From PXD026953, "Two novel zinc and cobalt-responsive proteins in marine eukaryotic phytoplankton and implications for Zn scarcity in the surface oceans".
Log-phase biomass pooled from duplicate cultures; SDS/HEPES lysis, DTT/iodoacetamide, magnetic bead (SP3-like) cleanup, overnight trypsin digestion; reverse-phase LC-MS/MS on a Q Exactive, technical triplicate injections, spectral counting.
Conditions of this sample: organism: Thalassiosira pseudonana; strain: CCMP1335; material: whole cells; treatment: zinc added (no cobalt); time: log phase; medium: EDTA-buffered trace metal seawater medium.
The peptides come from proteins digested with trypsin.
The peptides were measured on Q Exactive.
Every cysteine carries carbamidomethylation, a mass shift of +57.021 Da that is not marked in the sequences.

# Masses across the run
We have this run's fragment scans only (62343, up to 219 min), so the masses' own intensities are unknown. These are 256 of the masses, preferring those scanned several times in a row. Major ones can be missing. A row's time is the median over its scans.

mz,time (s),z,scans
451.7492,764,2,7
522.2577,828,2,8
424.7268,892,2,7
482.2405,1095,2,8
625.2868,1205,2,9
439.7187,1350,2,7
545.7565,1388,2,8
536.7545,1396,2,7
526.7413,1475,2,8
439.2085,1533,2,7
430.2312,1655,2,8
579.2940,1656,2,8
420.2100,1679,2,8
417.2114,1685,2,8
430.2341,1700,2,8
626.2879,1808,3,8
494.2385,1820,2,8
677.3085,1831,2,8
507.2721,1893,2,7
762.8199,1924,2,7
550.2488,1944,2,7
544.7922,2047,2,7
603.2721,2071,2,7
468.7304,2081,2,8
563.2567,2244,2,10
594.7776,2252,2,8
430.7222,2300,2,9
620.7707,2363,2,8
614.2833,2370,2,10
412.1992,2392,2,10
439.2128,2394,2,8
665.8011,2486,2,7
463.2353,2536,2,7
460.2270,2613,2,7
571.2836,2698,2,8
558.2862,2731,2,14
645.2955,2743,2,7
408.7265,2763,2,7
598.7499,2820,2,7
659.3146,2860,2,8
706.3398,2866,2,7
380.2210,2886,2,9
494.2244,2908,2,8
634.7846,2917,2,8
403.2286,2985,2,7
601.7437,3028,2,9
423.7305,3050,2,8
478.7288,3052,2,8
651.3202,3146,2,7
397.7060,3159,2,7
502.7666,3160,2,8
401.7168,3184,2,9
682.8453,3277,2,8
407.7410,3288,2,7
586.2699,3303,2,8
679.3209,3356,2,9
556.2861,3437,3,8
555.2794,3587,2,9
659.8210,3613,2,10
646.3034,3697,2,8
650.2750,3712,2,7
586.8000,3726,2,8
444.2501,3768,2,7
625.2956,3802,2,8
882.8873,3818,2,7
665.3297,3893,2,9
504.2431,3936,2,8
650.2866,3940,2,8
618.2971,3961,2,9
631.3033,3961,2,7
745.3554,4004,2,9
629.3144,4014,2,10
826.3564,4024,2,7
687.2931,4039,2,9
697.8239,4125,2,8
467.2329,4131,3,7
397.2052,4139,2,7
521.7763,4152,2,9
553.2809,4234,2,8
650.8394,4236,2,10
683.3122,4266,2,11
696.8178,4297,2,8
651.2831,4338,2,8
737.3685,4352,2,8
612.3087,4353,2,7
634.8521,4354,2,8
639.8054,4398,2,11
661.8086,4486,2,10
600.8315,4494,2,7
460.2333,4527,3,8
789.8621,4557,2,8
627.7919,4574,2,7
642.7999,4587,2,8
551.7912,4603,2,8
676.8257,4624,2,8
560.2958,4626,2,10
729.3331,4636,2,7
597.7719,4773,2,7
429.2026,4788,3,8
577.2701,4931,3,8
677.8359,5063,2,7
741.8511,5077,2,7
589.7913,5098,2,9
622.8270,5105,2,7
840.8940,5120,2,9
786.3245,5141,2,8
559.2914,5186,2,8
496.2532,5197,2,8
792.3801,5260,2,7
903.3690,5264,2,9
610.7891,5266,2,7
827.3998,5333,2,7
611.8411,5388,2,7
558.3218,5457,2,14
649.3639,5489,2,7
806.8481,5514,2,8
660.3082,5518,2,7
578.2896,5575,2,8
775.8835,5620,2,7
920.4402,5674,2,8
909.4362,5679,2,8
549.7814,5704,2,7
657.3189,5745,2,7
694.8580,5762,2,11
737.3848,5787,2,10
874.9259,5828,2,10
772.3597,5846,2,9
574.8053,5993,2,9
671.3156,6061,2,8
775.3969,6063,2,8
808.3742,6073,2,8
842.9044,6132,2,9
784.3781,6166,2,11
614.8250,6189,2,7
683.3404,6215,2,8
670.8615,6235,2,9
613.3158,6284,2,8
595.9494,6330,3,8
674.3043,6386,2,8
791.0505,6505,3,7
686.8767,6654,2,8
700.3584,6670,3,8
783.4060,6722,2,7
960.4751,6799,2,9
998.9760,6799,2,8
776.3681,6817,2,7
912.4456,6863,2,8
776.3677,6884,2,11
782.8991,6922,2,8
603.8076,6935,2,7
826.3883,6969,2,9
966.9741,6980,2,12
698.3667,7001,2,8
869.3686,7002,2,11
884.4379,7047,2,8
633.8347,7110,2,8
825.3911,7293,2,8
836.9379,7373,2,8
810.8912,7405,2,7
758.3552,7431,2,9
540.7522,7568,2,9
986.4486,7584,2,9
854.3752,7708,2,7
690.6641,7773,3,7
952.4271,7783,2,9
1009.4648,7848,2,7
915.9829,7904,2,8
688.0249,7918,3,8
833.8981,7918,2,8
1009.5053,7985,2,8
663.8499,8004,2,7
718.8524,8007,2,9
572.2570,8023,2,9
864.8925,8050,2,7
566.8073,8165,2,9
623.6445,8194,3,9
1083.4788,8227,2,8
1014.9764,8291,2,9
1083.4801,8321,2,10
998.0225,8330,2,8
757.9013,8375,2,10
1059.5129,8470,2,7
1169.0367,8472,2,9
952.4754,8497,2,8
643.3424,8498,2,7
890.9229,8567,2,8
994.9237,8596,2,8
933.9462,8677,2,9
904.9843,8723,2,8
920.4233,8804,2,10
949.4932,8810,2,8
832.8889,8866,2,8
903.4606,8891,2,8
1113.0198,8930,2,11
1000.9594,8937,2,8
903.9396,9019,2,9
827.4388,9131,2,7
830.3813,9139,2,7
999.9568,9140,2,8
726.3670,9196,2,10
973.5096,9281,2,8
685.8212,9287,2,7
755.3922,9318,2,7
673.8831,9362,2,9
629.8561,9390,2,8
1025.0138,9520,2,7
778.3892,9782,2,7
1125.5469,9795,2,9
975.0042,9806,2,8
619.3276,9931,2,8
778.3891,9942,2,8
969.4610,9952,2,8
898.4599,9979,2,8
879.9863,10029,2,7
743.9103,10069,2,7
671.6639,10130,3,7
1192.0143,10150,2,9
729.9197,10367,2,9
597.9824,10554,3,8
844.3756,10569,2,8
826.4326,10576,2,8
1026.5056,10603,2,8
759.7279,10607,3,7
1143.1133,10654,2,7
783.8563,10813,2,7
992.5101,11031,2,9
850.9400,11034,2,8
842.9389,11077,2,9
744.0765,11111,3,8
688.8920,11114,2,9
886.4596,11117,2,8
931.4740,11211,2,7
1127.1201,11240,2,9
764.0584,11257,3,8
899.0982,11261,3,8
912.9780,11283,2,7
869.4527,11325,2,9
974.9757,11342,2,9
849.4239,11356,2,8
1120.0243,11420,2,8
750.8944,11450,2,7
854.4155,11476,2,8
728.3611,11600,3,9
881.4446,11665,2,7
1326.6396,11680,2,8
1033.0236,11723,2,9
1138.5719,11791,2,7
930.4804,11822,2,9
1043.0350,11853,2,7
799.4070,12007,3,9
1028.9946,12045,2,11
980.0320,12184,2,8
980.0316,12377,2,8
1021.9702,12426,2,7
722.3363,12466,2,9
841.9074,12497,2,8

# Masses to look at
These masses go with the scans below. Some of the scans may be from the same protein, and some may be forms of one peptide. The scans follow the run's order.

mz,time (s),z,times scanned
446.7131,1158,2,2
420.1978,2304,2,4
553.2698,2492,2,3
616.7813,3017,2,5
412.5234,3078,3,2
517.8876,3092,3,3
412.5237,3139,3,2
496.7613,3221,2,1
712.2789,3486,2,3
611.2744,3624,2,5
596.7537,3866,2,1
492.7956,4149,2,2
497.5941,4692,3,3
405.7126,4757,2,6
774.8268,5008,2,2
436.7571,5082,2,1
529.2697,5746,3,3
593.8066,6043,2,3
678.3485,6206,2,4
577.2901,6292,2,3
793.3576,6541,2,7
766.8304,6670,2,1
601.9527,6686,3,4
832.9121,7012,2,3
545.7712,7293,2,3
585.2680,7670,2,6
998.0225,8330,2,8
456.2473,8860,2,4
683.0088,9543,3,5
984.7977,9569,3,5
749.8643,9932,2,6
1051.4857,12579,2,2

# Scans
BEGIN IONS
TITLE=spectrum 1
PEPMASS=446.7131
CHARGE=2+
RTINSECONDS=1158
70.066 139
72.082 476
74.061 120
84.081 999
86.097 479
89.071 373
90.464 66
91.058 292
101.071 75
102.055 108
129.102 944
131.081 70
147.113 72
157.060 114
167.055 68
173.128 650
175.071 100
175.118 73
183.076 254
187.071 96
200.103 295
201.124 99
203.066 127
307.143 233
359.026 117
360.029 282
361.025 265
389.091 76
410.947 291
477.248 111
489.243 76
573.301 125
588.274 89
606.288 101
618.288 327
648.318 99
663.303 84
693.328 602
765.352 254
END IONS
Interpreted peaks: 147.113 y1, 307.143 y2, 477.248 y4, 606.288 y5, 693.328 y6, 200.103 b2, 129.102 y1-H2O, 183.076 b2-NH3, 84.081 imm. K-NH3, 86.097 imm. L/I, 101.071 imm. Q, 102.055 imm. E
Suggested sequence: AQSEGLCK
How sure: firm
Source protein: HSP90 family member (HSP90_1, B8C637, Thalassiosira pseudonana)

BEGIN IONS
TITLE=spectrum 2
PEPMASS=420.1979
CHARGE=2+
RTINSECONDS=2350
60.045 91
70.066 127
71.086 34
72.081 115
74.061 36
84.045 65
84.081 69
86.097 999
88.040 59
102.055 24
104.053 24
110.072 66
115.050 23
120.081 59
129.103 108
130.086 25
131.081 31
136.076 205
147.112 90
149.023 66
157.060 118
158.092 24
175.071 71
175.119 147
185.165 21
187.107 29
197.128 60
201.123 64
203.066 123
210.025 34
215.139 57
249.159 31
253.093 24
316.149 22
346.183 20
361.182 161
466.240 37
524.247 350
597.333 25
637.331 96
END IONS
Interpreted peaks: 175.119 y1, 361.182 y3, 524.247 y4, 637.331 y5, 203.066 b2, 316.149 b3, 158.092 y1-NH3, 60.045 a1, 175.071 a2, 84.045 imm. E-H2O, 86.097 imm. L/I, 88.040 imm. D, 102.055 imm. E, 136.076 imm. Y
Suggested sequence: SDIYGER
How sure: firm
Source protein: Ketol-acid reductoisomerase, chloroplastic (THAPSDRAFT_23228, B8C486, Thalassiosira pseudonana)

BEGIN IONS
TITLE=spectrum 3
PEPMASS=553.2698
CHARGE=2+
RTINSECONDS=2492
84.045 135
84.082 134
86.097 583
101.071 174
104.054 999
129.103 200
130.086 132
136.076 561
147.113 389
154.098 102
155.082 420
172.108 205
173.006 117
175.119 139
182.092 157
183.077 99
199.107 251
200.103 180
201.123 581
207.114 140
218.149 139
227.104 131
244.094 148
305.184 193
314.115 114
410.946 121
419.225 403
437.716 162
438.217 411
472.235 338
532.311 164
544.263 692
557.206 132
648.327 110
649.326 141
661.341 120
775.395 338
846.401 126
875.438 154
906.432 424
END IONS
Interpreted peaks: 147.113 y1, 218.149 y2, 305.184 y3, 419.225 y4, 532.311 y5, 775.395 y7, 906.432 y8, 200.103 b2, 129.103 y1-H2O, 130.086 y1-NH3, 201.123 y2-NH3, 182.092 b2-H2O, 183.077 b2-NH3, 314.115 b3-NH3, 557.206 b5-NH3, 101.071 a1, 172.108 a2, 544.263 prec-H2O²⁺, 244.094 int. NE, 84.045 imm. E-H2O, 84.082 imm. K-NH3, 86.097 imm. L/I, 104.054 imm. M
Suggested sequence: QAMNEINSAK
How sure: firm
Source protein: Band 7 domain-containing protein (THAPSDRAFT_268160, B8BTC7, Thalassiosira pseudonana)

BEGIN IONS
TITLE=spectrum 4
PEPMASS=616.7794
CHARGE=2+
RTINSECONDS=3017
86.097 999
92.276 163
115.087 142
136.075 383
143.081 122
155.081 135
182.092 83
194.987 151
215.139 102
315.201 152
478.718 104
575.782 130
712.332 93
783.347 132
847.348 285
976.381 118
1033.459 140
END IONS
Interpreted peaks: 315.201 y3, 712.332 y6, 1033.459 y9, 182.092 b2-H2O, 136.075 imm. Y
Suggested sequence: QAYSASYM(+15.99)PAK
How sure: good
Source protein: Ketol-acid reductoisomerase, chloroplastic (THAPSDRAFT_23228, B8C486, Thalassiosira pseudonana)

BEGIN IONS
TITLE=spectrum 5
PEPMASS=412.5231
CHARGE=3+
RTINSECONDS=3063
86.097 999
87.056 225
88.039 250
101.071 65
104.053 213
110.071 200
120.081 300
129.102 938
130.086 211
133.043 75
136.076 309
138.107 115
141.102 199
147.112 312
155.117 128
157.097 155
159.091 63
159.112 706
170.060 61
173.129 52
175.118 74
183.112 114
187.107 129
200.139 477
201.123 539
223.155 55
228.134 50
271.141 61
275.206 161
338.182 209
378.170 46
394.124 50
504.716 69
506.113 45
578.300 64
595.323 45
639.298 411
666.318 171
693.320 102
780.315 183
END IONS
Interpreted peaks: 147.112 y1, 275.206 y2, 138.107 y2²⁺, 780.315 y6, 504.716 y8²⁺, 228.134 b2, 129.102 y1-H2O, 130.086 y1-NH3, 187.107 y3-NH3²⁺, 87.056 a1, 200.139 a2, 506.113 int. CDDD, 86.097 imm. L/I, 88.039 imm. D, 133.043 imm. C(cam)
Suggested sequence: NIDLCDDDKK
How sure: good
Source protein: Thioredoxin domain-containing protein (THAPSDRAFT_28842, B8C4S9, Thalassiosira pseudonana)

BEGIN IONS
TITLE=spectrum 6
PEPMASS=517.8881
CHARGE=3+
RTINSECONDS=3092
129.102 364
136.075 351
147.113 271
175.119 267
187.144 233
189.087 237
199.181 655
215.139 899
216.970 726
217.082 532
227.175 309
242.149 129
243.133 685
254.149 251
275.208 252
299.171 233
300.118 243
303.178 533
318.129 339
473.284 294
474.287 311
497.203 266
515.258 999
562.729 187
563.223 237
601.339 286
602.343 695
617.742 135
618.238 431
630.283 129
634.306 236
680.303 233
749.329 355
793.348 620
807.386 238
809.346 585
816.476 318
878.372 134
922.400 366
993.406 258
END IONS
Interpreted peaks: 147.113 y1, 275.208 y2, 634.306 y5, 749.329 y6, 878.372 y7, 993.406 y8, 497.203 y8²⁺, 562.729 y9²⁺, 129.102 y1-H2O, 617.742 y10-H2O²⁺, 618.238 y10-NH3²⁺
Suggested sequence: EGLQMDEDDDEKK
How sure: firm
Source protein: HSP90 family member (HSP90_1, B8C637, Thalassiosira pseudonana)

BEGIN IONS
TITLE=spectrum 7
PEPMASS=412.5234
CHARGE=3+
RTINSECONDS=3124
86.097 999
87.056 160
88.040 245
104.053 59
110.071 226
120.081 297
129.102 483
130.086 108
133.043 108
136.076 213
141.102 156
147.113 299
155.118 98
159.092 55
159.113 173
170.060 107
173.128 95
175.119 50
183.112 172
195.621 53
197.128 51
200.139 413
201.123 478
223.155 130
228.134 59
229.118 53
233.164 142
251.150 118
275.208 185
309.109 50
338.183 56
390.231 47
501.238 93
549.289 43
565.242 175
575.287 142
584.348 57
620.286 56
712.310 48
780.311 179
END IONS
The same precursor as scan 5. Recurring here: that scan's b2, y1, y2 and y6.
Interpreted peaks: 147.113 y1, 275.208 y2, 390.231 y3, 195.621 y3²⁺, 620.286 y5, 780.311 y6, 228.134 b2, 129.102 y1-H2O, 130.086 y1-NH3, 87.056 a1, 200.139 a2, 86.097 imm. L/I, 88.040 imm. D, 133.043 imm. C(cam)
Suggested sequence: NIDLCDDDKK
How sure: firm
Source protein: Thioredoxin domain-containing protein (THAPSDRAFT_28842, B8C4S9, Thalassiosira pseudonana)

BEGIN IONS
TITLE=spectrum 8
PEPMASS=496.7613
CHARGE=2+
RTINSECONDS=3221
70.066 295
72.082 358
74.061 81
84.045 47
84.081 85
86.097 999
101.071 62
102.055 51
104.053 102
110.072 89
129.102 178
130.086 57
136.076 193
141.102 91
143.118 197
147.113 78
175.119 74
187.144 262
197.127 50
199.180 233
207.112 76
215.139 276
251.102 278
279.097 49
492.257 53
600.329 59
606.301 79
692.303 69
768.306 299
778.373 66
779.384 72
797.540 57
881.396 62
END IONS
Interpreted peaks: 175.119 y1, 492.257 y4, 606.301 y5, 215.139 b2, 197.127 b2-H2O, 187.144 a2, 70.066 imm. P, 74.061 imm. T, 86.097 imm. L/I, 136.076 imm. Y
Suggested sequence: LTATNPYGR
How sure: firm
Source protein: UDP-glucose 4-epimerase (GALE1, B5YNV2, Thalassiosira pseudonana)

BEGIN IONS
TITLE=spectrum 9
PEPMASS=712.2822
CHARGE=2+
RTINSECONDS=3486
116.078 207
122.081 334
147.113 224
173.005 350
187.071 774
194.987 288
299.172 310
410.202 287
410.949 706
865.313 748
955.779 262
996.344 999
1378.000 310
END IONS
Interpreted peaks: 147.113 y1, 865.313 y7, 996.344 y8, 187.071 b2, 410.202 b4-H2O, 299.172 int. GLQ
Suggested sequence: EGLQMDEDDDEK
How sure: good
Source protein: HSP90 family member (HSP90_1, B8C637, Thalassiosira pseudonana)

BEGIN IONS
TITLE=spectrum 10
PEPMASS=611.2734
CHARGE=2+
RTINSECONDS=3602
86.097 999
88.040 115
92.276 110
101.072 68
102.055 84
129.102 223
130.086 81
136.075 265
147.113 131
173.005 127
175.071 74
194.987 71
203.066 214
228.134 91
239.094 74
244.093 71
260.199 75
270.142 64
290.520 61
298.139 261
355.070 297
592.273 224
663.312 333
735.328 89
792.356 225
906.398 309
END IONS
Interpreted peaks: 147.113 y1, 260.199 y2, 592.273 y5, 663.312 y6, 792.356 y7, 906.398 y8, 203.066 b2, 129.102 y1-H2O, 130.086 y1-NH3, 298.139 b3-H2O, 88.040 a1, 175.071 a2, 228.134 int. LN, 244.093 int. NE, 86.097 imm. L/I, 102.055 imm. E
Suggested sequence: DSLNEAGCDIK
How sure: firm
Source protein: Ketol-acid reductoisomerase, chloroplastic (THAPSDRAFT_23228, B8C486, Thalassiosira pseudonana)

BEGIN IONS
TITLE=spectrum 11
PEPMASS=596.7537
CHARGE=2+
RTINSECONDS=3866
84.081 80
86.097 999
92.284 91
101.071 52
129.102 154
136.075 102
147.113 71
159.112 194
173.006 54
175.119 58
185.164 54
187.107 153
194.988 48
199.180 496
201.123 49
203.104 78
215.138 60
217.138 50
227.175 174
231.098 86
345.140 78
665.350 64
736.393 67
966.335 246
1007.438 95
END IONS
Interpreted peaks: nothing assigned
Suggested sequence: no peptide assigned

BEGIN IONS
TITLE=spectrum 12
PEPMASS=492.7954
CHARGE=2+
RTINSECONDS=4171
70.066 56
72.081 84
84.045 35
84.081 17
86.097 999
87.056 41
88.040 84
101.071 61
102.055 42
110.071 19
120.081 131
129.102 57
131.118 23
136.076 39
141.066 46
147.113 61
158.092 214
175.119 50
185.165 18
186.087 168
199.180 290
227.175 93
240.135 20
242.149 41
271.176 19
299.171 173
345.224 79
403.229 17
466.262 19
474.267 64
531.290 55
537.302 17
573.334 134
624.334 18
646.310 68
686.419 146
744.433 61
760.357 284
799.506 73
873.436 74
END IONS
Interpreted peaks: 147.113 y1, 403.229 y4, 474.267 y5, 573.334 y6, 686.419 y7, 799.506 y8, 186.087 b2, 299.171 b3, 129.102 y1-H2O, 87.056 a1, 158.092 a2, 271.176 a3, 199.180 int. LL-CO, 227.175 int. LL, 72.081 imm. V, 84.081 imm. K-NH3, 86.097 imm. L/I
Suggested sequence: NALLVANAAK
How sure: firm
Source protein: Band 7 domain-containing protein (THAPSDRAFT_268160, B8BTC7, Thalassiosira pseudonana)

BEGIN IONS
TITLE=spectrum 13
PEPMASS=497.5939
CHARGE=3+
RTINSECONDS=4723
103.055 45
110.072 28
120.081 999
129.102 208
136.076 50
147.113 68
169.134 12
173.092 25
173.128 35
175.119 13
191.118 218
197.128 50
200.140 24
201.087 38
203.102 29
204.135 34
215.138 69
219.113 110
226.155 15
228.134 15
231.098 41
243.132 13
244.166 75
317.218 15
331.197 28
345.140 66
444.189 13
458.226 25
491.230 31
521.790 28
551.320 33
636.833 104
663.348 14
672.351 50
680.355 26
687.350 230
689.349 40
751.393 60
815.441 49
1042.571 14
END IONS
Interpreted peaks: 147.113 y1, 244.166 y2, 331.197 y3, 491.230 y4, 687.350 y6, 815.441 y7, 1042.571 y9, 521.790 y9²⁺, 636.833 y11²⁺, 672.351 y12²⁺, 219.113 b2, 129.102 y1-H2O, 226.155 y2-H2O, 663.348 y12-H2O²⁺, 191.118 a2, 169.134 int. PV-CO, 173.092 int. AT, 197.128 int. PV, 200.140 int. NL-CO, 203.102 int. TE-CO, 228.134 int. NL, 231.098 int. TE, 345.140 int. TEN, 444.189 int. PVCS, 458.226 int. TENL, 120.081 imm. F
Suggested sequence: FATENLKPVCSPK
How sure: firm
Source protein: Thioredoxin domain-containing protein (THAPSDRAFT_28842, B8C4S9, Thalassiosira pseudonana)

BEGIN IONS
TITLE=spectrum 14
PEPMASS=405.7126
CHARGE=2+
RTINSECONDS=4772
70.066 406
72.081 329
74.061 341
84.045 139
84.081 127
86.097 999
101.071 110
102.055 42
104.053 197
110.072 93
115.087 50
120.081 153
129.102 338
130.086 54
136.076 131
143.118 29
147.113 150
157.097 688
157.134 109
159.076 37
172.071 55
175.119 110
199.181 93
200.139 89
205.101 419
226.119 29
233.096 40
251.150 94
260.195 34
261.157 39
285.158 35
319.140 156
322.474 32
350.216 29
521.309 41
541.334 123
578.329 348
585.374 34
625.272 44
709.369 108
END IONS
Interpreted peaks: 147.113 y1, 260.195 y2, 521.309 y4, 261.157 y4²⁺, 578.329 y5, 709.369 y6, 233.096 b2, 129.102 y1-H2O, 130.086 y1-NH3, 74.061 a1, 205.101 a2, 172.071 int. GN, 319.140 int. GNF, 84.081 imm. K-NH3, 86.097 imm. L/I, 104.053 imm. M, 120.081 imm. F
Suggested sequence: TMGNFIK
How sure: firm
Source protein: Small ribosomal subunit protein uS5 (RS2, B8C8V8, Thalassiosira pseudonana)

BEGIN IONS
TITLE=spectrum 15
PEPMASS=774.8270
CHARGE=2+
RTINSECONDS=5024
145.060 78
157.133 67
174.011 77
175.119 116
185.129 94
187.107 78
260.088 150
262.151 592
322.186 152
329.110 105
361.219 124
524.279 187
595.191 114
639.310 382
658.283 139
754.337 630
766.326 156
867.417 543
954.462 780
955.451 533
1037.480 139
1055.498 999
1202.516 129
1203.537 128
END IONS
Interpreted peaks: 175.119 y1, 262.151 y2, 361.219 y3, 524.279 y4, 639.310 y5, 754.337 y6, 867.417 y7, 954.462 y8, 1055.498 y9, 145.060 b2, 260.088 b3, 1037.480 y9-H2O, 329.110 b4-H2O, 187.107 int. VS
Suggested sequence: SGDSM(+15.99)TSLDDYVSR
How sure: firm
Source protein: HSP90 family member (HSP90_1, B8C637, Thalassiosira pseudonana)

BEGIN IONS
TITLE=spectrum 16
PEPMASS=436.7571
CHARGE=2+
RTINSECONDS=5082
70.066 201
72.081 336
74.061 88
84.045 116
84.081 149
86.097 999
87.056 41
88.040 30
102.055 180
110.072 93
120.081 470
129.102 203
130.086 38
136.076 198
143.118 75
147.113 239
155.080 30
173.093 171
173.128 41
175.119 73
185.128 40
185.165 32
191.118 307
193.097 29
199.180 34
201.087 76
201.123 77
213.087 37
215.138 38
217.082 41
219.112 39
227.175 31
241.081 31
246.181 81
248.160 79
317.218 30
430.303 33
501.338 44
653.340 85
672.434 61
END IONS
Interpreted peaks: 147.113 y1, 246.181 y2, 317.218 y3, 430.303 y4, 501.338 y5, 129.102 y1-H2O, 130.086 y1-NH3, 241.081 b2-H2O, 102.055 a1, 185.128 int. LA, 72.081 imm. V, 84.045 imm. E-H2O, 84.081 imm. K-NH3, 86.097 imm. L/I
Suggested sequence: EELALAVK
How sure: good
Source protein: Band 7 domain-containing protein (THAPSDRAFT_268160, B8BTC7, Thalassiosira pseudonana)

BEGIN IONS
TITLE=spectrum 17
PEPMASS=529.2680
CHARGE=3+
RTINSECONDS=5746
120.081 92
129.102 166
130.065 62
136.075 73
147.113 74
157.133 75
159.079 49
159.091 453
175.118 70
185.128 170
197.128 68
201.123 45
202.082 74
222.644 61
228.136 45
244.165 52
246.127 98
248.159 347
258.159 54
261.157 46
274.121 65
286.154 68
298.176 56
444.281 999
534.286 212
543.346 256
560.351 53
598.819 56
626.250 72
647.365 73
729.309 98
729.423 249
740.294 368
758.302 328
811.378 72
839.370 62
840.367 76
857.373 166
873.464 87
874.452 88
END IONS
Interpreted peaks: 147.113 y1, 248.159 y2, 444.281 y4, 222.644 y4²⁺, 543.346 y5, 729.423 y6, 758.302 b7, 857.373 b8, 129.102 y1-H2O, 626.250 b6-H2O, 740.294 b7-H2O, 839.370 b8-H2O, 159.079 a2, 197.128 int. VP, 201.123 int. VT, 258.159 int. VW-CO, 286.154 int. VW, 298.176 int. PVT, 159.091 imm. W
Suggested sequence: EGGRDENVWVPVTK
How sure: good
Source protein: Small ribosomal subunit protein uS5 (RS2, B8C8V8, Thalassiosira pseudonana)

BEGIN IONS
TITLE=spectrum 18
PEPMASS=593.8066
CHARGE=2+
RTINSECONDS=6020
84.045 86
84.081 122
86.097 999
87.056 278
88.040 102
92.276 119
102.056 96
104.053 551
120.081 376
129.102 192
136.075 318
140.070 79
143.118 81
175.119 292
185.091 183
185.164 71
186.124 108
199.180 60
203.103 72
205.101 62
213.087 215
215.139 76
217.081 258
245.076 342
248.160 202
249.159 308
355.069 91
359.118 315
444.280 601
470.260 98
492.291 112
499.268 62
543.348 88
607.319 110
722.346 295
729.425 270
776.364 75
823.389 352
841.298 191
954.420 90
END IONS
Compared with scan 17, the neutral mass is about 399.18 Da lighter. Recurring here: scan 17's y2, y4, y5 and y6. Moved by the same mass: that scan's b7 to 359.118 (b3 here).
Interpreted peaks: 248.160 y2, 444.280 y4, 543.348 y5, 729.425 y6, 245.076 b2, 359.118 b3, 129.102 y1-H2O, 88.040 a1, 217.081 a2, 499.268 int. NVWV, 84.045 imm. E-H2O, 84.081 imm. K-NH3, 87.056 imm. N, 102.056 imm. E
Suggested sequence: DENVWVPVTK
How sure: firm
Source protein: Small ribosomal subunit protein uS5 (RS2, B8C8V8, Thalassiosira pseudonana)
Another precursor seems to contribute: ETMTDDGFLR [z=2] - 175.119 y1, 492.291 y4, 607.319 y5, 722.346 y6, 823.389 y7

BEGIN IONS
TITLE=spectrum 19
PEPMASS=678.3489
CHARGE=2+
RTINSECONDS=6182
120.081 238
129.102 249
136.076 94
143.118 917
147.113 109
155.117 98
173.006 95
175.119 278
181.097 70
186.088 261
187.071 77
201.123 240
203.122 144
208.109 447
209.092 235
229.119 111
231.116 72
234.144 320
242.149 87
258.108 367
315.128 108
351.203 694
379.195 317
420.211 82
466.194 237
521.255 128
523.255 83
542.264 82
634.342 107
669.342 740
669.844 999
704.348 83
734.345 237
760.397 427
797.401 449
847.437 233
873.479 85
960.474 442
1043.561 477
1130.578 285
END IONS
Interpreted peaks: 147.113 y1, 234.144 y2, 420.211 y4, 521.255 y5, 634.342 y6, 797.401 y7, 960.474 y8, 1130.578 y10, 129.102 y1-H2O, 208.109 b2-H2O, 209.092 b2-NH3, 379.195 b4-NH3, 542.264 b5-NH3, 704.348 b6-H2O, 669.342 prec-H2O²⁺, 669.844 prec-NH3²⁺, 187.071 int. GE, 136.076 imm. Y
Suggested sequence: QPGIYYITGESK
How sure: firm
Source protein: HSP90 family member (HSP90_1, B8C637, Thalassiosira pseudonana)

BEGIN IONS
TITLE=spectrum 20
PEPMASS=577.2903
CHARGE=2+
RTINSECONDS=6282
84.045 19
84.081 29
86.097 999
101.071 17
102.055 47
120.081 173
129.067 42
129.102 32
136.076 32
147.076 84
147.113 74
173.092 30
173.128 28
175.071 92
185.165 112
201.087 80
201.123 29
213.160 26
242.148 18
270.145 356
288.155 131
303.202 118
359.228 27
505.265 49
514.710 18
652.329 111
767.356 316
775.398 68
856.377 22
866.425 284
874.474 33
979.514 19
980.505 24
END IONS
Interpreted peaks: 147.113 y1, 303.202 y3, 505.265 y5, 652.329 y6, 767.356 y7, 866.425 y8, 979.514 y9, 175.071 b2, 288.155 b3, 129.102 y1-H2O, 270.145 b3-H2O, 147.076 a2, 173.128 int. SI-CO, 185.165 int. IV-CO, 201.123 int. SI, 213.160 int. IV, 84.081 imm. K-NH3, 86.097 imm. L/I, 120.081 imm. F
Suggested sequence: SSIVDFSDGVK
How sure: firm
Source protein: Band 7 domain-containing protein (THAPSDRAFT_268160, B8BTC7, Thalassiosira pseudonana)

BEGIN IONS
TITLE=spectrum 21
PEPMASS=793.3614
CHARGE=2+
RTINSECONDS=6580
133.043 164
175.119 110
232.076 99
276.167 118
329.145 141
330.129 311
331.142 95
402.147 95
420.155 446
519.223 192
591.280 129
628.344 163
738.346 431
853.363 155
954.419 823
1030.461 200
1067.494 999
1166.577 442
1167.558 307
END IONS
Interpreted peaks: 175.119 y1, 276.167 y2, 591.280 y5, 738.346 y6, 853.363 y7, 954.419 y8, 1067.494 y9, 1166.577 y10, 420.155 b4, 519.223 b5, 402.147 b4-H2O, 232.076 int. CA, 331.142 int. CAV, 133.043 imm. C(cam)
Suggested sequence: TSCAVITDFGEETR
How sure: firm
Source protein: 40S ribosomal protein S12 (THAPSDRAFT_37628, B8CDP0, Thalassiosira pseudonana)

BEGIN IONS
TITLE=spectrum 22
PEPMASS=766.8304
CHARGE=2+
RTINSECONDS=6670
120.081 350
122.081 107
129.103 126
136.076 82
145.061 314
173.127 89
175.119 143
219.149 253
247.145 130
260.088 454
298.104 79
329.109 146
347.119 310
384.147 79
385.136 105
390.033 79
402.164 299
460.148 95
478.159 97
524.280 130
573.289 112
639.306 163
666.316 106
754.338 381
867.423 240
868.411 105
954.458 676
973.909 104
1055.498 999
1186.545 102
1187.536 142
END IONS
Relative to scan 15, this peptide measures about 15.99 Da lighter. The peaks in common include that scan's b3, y1, y4, y5, y6, y7, y8 and y9.
Interpreted peaks: 175.119 y1, 524.280 y4, 639.306 y5, 754.338 y6, 867.423 y7, 954.458 y8, 1055.498 y9, 1186.545 y10, 145.061 b2, 260.088 b3, 347.119 b4, 478.159 b5, 329.109 b4-H2O, 460.148 b5-H2O, 136.076 imm. Y
Suggested sequence: SGDSMTSLDDYVSR
How sure: firm
Source protein: HSP90 family member (HSP90_1, B8C637, Thalassiosira pseudonana)

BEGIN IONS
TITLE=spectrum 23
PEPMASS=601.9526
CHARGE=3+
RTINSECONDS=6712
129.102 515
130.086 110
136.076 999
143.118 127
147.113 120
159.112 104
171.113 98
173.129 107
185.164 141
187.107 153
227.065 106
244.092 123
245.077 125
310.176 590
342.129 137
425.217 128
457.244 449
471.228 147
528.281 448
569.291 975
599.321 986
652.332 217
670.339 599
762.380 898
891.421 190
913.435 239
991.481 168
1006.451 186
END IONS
Interpreted peaks: 147.113 y1, 310.176 y2, 457.244 y3, 528.281 y4, 599.321 y5, 762.380 y6, 891.421 y7, 1006.451 y8, 569.291 b5, 670.339 b6, 129.102 y1-H2O, 130.086 y1-NH3, 652.332 b6-H2O, 227.065 int. ED-H2O, 244.092 int. QD, 245.077 int. ED, 342.129 int. PED, 136.076 imm. Y
Suggested sequence: KPEDVTQDEYAAFYK
How sure: firm
Source protein: HSP90 family member (HSP90_1, B8C637, Thalassiosira pseudonana)

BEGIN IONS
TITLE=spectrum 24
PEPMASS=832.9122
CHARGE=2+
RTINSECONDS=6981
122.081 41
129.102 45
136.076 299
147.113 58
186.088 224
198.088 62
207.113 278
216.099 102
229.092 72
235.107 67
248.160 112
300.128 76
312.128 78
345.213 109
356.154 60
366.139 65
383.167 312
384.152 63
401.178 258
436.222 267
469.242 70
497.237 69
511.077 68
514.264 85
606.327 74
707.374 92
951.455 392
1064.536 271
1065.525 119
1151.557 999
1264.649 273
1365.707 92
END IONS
Interpreted peaks: 147.113 y1, 248.160 y2, 436.222 y4, 606.327 y6, 707.374 y7, 951.455 y9, 1064.536 y10, 1151.557 y11, 1264.649 y12, 1365.707 y13, 186.088 b2, 300.128 b3, 401.178 b4, 514.264 b5, 129.102 y1-H2O, 383.167 b4-H2O, 384.152 b4-NH3, 497.237 b5-NH3, 198.088 int. NT-H2O, 216.099 int. NT, 229.092 int. NN
Suggested sequence: ANNTLSIEDTGIGMTK
How sure: firm
Source protein: HSP90 family member (HSP90_1, B8C637, Thalassiosira pseudonana)

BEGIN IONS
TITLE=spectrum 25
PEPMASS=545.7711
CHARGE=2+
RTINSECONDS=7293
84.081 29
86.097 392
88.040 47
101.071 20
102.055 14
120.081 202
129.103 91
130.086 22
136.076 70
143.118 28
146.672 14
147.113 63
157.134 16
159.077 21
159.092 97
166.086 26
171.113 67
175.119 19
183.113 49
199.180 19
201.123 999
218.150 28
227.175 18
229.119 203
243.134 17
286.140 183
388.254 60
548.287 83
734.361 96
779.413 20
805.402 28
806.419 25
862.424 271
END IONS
Interpreted peaks: 147.113 y1, 218.150 y2, 388.254 y4, 548.287 y5, 734.361 y6, 805.402 y7, 862.424 y8, 229.119 b2, 286.140 b3, 129.103 y1-H2O, 130.086 y1-NH3, 88.040 a1, 201.123 a2, 143.118 int. LG-CO, 171.113 int. LG, 84.081 imm. K-NH3, 86.097 imm. L/I, 159.092 imm. W
Suggested sequence: DLGAWCGLAK
How sure: firm
Source protein: 40S ribosomal protein S12 (THAPSDRAFT_37628, B8CDP0, Thalassiosira pseudonana)

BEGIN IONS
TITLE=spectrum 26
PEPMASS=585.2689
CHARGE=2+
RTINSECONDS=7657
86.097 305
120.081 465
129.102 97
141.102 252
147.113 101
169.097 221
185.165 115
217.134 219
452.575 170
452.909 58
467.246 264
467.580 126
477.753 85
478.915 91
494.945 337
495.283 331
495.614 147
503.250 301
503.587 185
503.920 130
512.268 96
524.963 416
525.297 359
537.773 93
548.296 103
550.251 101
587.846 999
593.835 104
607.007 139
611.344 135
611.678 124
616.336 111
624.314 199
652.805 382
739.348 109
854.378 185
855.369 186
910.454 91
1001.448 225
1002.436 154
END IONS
Interpreted peaks: 147.113 y1, 739.348 y7, 854.378 y8, 1001.448 y9, 169.097 b2, 129.102 y1-H2O, 141.102 a2, 120.081 imm. F
Suggested sequence: APFDMFEGGAK
How sure: good
Source protein: HSP90 family member (HSP90_1, B8C637, Thalassiosira pseudonana)

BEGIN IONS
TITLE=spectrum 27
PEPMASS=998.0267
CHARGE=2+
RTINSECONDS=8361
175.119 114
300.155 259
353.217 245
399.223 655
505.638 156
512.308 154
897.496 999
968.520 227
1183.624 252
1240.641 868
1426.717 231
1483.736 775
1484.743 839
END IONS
Interpreted peaks: 175.119 y1, 897.496 y8, 968.520 y9, 1183.624 y11, 1240.641 y12, 1426.717 y13, 1483.736 y14, 300.155 b3, 399.223 b4, 512.308 b5, 1484.743 y14 13C
Suggested sequence: EIGVIGWGSQAPAQAQNLR
How sure: firm
Source protein: Ketol-acid reductoisomerase, chloroplastic (THAPSDRAFT_23228, B8C486, Thalassiosira pseudonana)

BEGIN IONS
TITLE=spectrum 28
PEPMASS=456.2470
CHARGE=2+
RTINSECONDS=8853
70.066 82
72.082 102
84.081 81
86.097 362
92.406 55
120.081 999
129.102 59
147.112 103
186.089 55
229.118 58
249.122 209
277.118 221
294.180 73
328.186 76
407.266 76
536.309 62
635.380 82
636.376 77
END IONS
Interpreted peaks: 147.112 y1, 294.180 y2, 407.266 y3, 536.309 y4, 635.380 y5, 277.118 b2, 129.102 y1-H2O, 249.122 a2, 229.118 int. EV, 72.082 imm. V, 84.081 imm. K-NH3, 86.097 imm. L/I, 120.081 imm. F
Suggested sequence: FEVELFK
How sure: firm
Source protein: peptidylprolyl isomerase (THAPSDRAFT_34864, B8C461, Thalassiosira pseudonana)

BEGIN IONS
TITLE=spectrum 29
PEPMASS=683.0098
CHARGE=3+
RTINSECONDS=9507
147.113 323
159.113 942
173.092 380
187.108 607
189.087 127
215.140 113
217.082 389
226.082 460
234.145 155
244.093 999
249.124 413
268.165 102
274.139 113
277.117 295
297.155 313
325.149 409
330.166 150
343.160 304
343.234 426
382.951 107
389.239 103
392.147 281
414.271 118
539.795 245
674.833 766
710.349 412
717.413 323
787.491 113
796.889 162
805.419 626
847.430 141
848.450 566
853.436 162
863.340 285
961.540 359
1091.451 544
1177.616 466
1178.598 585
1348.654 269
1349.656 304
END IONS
Interpreted peaks: 147.113 y1, 234.145 y2, 847.430 y7, 1348.654 y11, 674.833 y11²⁺, 710.349 y12²⁺, 244.093 b2, 343.160 b3, 226.082 b2-H2O, 325.149 b3-H2O, 1349.656 y11 13C
Suggested sequence: ENVLTAAPFQEHTDFLSK
How sure: good
Source protein: Small ribosomal subunit protein uS5 (RS2, B8C8V8, Thalassiosira pseudonana)

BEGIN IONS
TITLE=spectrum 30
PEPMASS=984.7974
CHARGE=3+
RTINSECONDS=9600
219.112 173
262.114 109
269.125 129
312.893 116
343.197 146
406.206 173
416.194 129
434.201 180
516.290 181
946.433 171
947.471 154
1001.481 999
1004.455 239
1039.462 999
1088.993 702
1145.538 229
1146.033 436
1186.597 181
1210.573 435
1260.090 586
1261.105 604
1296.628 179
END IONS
Interpreted peaks: 516.290 y5, 1001.481 y9, 1186.597 y11, 946.433 y17²⁺, 1039.462 y19²⁺, 1088.993 y20²⁺, 1145.538 y21²⁺, 1260.090 y23²⁺, 219.112 b2, 434.201 b5, 416.194 b5-H2O, 406.206 a5, 343.197 int. TQL, 1146.033 y21²⁺ 13C
Suggested sequence: FAGSATQLVADVDCTTEGKPLCDANGVR
How sure: good
Source protein: Thioredoxin domain-containing protein (THAPSDRAFT_28842, B8C4S9, Thalassiosira pseudonana)

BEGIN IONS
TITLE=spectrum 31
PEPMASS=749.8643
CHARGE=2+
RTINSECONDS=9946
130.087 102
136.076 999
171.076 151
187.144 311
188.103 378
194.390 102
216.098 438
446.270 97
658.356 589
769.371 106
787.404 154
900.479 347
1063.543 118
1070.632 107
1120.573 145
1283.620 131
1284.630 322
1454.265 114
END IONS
Interpreted peaks: 446.270 y3, 658.356 y5, 787.404 y6, 900.479 y7, 1063.543 y8, 1120.573 y9, 1283.620 y10, 216.098 b2, 130.087 y1-NH3, 188.103 a2, 136.076 imm. Y
Suggested sequence: NTYGYLEPDLWK
How sure: firm
Source protein: Small ribosomal subunit protein uS5 (RS2, B8C8V8, Thalassiosira pseudonana)

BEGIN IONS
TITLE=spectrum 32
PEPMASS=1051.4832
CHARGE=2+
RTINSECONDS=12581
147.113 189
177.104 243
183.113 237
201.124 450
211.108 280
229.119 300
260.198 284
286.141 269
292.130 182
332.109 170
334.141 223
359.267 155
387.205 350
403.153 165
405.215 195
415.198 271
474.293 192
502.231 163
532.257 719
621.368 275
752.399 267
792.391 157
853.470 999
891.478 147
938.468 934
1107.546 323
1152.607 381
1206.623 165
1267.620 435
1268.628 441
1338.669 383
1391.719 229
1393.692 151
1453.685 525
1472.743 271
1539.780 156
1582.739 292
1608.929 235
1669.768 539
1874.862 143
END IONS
Interpreted peaks: 147.113 y1, 260.198 y2, 359.267 y3, 474.293 y4, 621.368 y5, 752.399 y6, 938.468 y8, 1152.607 y10, 1267.620 y11, 1338.669 y12, 1453.685 y13, 1582.739 y14, 1669.768 y15, 229.119 b2, 286.141 b3, 211.108 b2-H2O, 415.198 b4-H2O, 502.231 b5-H2O, 201.124 a2, 292.130 int. GFS, 332.109 int. SED, 1268.628 y11 13C
Suggested sequence: EVGFSEDADTLGEMFDVIK
How sure: firm
Source protein: Ketol-acid reductoisomerase, chloroplastic (THAPSDRAFT_23228, B8C486, Thalassiosira pseudonana)

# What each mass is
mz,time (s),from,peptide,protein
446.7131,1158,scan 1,AQSEGLCK,HSP90 family member (B8C637)
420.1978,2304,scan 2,SDIYGER,"Ketol-acid reductoisomerase, chloroplastic (B8C486)"
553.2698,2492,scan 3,QAMNEINSAK,Band 7 domain-containing protein (B8BTC7)
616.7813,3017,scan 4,QAYSASYM(+15.99)PAK,"Ketol-acid reductoisomerase, chloroplastic (B8C486)"
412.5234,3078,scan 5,NIDLCDDDKK,Thioredoxin domain-containing protein (B8C4S9)
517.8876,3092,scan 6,EGLQMDEDDDEKK,HSP90 family member (B8C637)
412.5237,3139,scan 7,NIDLCDDDKK,Thioredoxin domain-containing protein (B8C4S9)
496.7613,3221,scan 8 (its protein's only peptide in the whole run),LTATNPYGR,GALE1 (rests on one peptide)
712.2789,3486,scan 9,EGLQMDEDDDEK,HSP90 family member (B8C637)
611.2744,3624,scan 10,DSLNEAGCDIK,"Ketol-acid reductoisomerase, chloroplastic (B8C486)"
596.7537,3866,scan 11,unassigned,-
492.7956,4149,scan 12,NALLVANAAK,Band 7 domain-containing protein (B8BTC7)
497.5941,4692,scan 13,FATENLKPVCSPK,Thioredoxin domain-containing protein (B8C4S9)
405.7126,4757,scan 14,TMGNFIK,RS2
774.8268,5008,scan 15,SGDSM(+15.99)TSLDDYVSR,HSP90 family member (B8C637)
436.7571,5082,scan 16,EELALAVK,Band 7 domain-containing protein (B8BTC7)
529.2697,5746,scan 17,EGGRDENVWVPVTK,RS2
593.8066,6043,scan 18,DENVWVPVTK,RS2
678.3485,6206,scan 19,QPGIYYITGESK,HSP90 family member (B8C637)
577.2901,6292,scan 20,SSIVDFSDGVK,Band 7 domain-containing protein (B8BTC7)
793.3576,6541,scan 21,TSCAVITDFGEETR,40S ribosomal protein S12 (B8CDP0)
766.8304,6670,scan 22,SGDSMTSLDDYVSR,HSP90 family member (B8C637)
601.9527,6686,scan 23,KPEDVTQDEYAAFYK,HSP90 family member (B8C637)
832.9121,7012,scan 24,ANNTLSIEDTGIGMTK,HSP90 family member (B8C637)
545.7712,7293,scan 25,DLGAWCGLAK,40S ribosomal protein S12 (B8CDP0)
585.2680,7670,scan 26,APFDMFEGGAK,HSP90 family member (B8C637)
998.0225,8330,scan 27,EIGVIGWGSQAPAQAQNLR,"Ketol-acid reductoisomerase, chloroplastic (B8C486)"
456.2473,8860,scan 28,FEVELFK,peptidylprolyl isomerase (B8C461)
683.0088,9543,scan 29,ENVLTAAPFQEHTDFLSK,RS2
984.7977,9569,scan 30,FAGSATQLVADVDCTTEGKPLCDANGVR,Thioredoxin domain-containing protein (B8C4S9)
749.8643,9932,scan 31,NTYGYLEPDLWK,RS2
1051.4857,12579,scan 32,EVGFSEDADTLGEMFDVIK,"Ketol-acid reductoisomerase, chloroplastic (B8C486)"

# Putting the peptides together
- Scans 1, 6, 9, 15, 19, 22, 23, 24 and 26: 8 peptides of HSP90 family member (HSP90_1, B8C637, Thalassiosira pseudonana). These scans cover residues 73-88, 274-288, 321-331, 446-459, 464-475, 523-535 and 542-549 of its 706 residues.
- Scans 2, 4, 10, 27 and 32: 5 peptides of Ketol-acid reductoisomerase, chloroplastic (THAPSDRAFT_23228, B8C486, Thalassiosira pseudonana). These scans cover residues 77-106, 123-141, 264-270 and 336-346 of its 536 residues.
- Scans 3, 12, 16 and 20: 4 peptides of Band 7 domain-containing protein (THAPSDRAFT_268160, B8BTC7, Thalassiosira pseudonana). These scans cover residues 120-127, 157-166, 214-224 and 272-281 of its 283 residues.
- Scans 5, 7, 13 and 30: 3 peptides of Thioredoxin domain-containing protein (THAPSDRAFT_28842, B8C4S9, Thalassiosira pseudonana). These scans cover residues 12-39 and 67-89 of its 169 residues.
- Scans 14, 17, 18, 29 and 31: 5 peptides of Small ribosomal subunit protein uS5 (RS2, B8C8V8, Thalassiosira pseudonana). These scans cover residues 35-48, 215-221 and 229-258 of its 262 residues.
- Scans 21 and 25: 2 peptides of 40S ribosomal protein S12 (THAPSDRAFT_37628, B8CDP0, Thalassiosira pseudonana). These scans cover residues 63-72 and 85-98 of its 115 residues.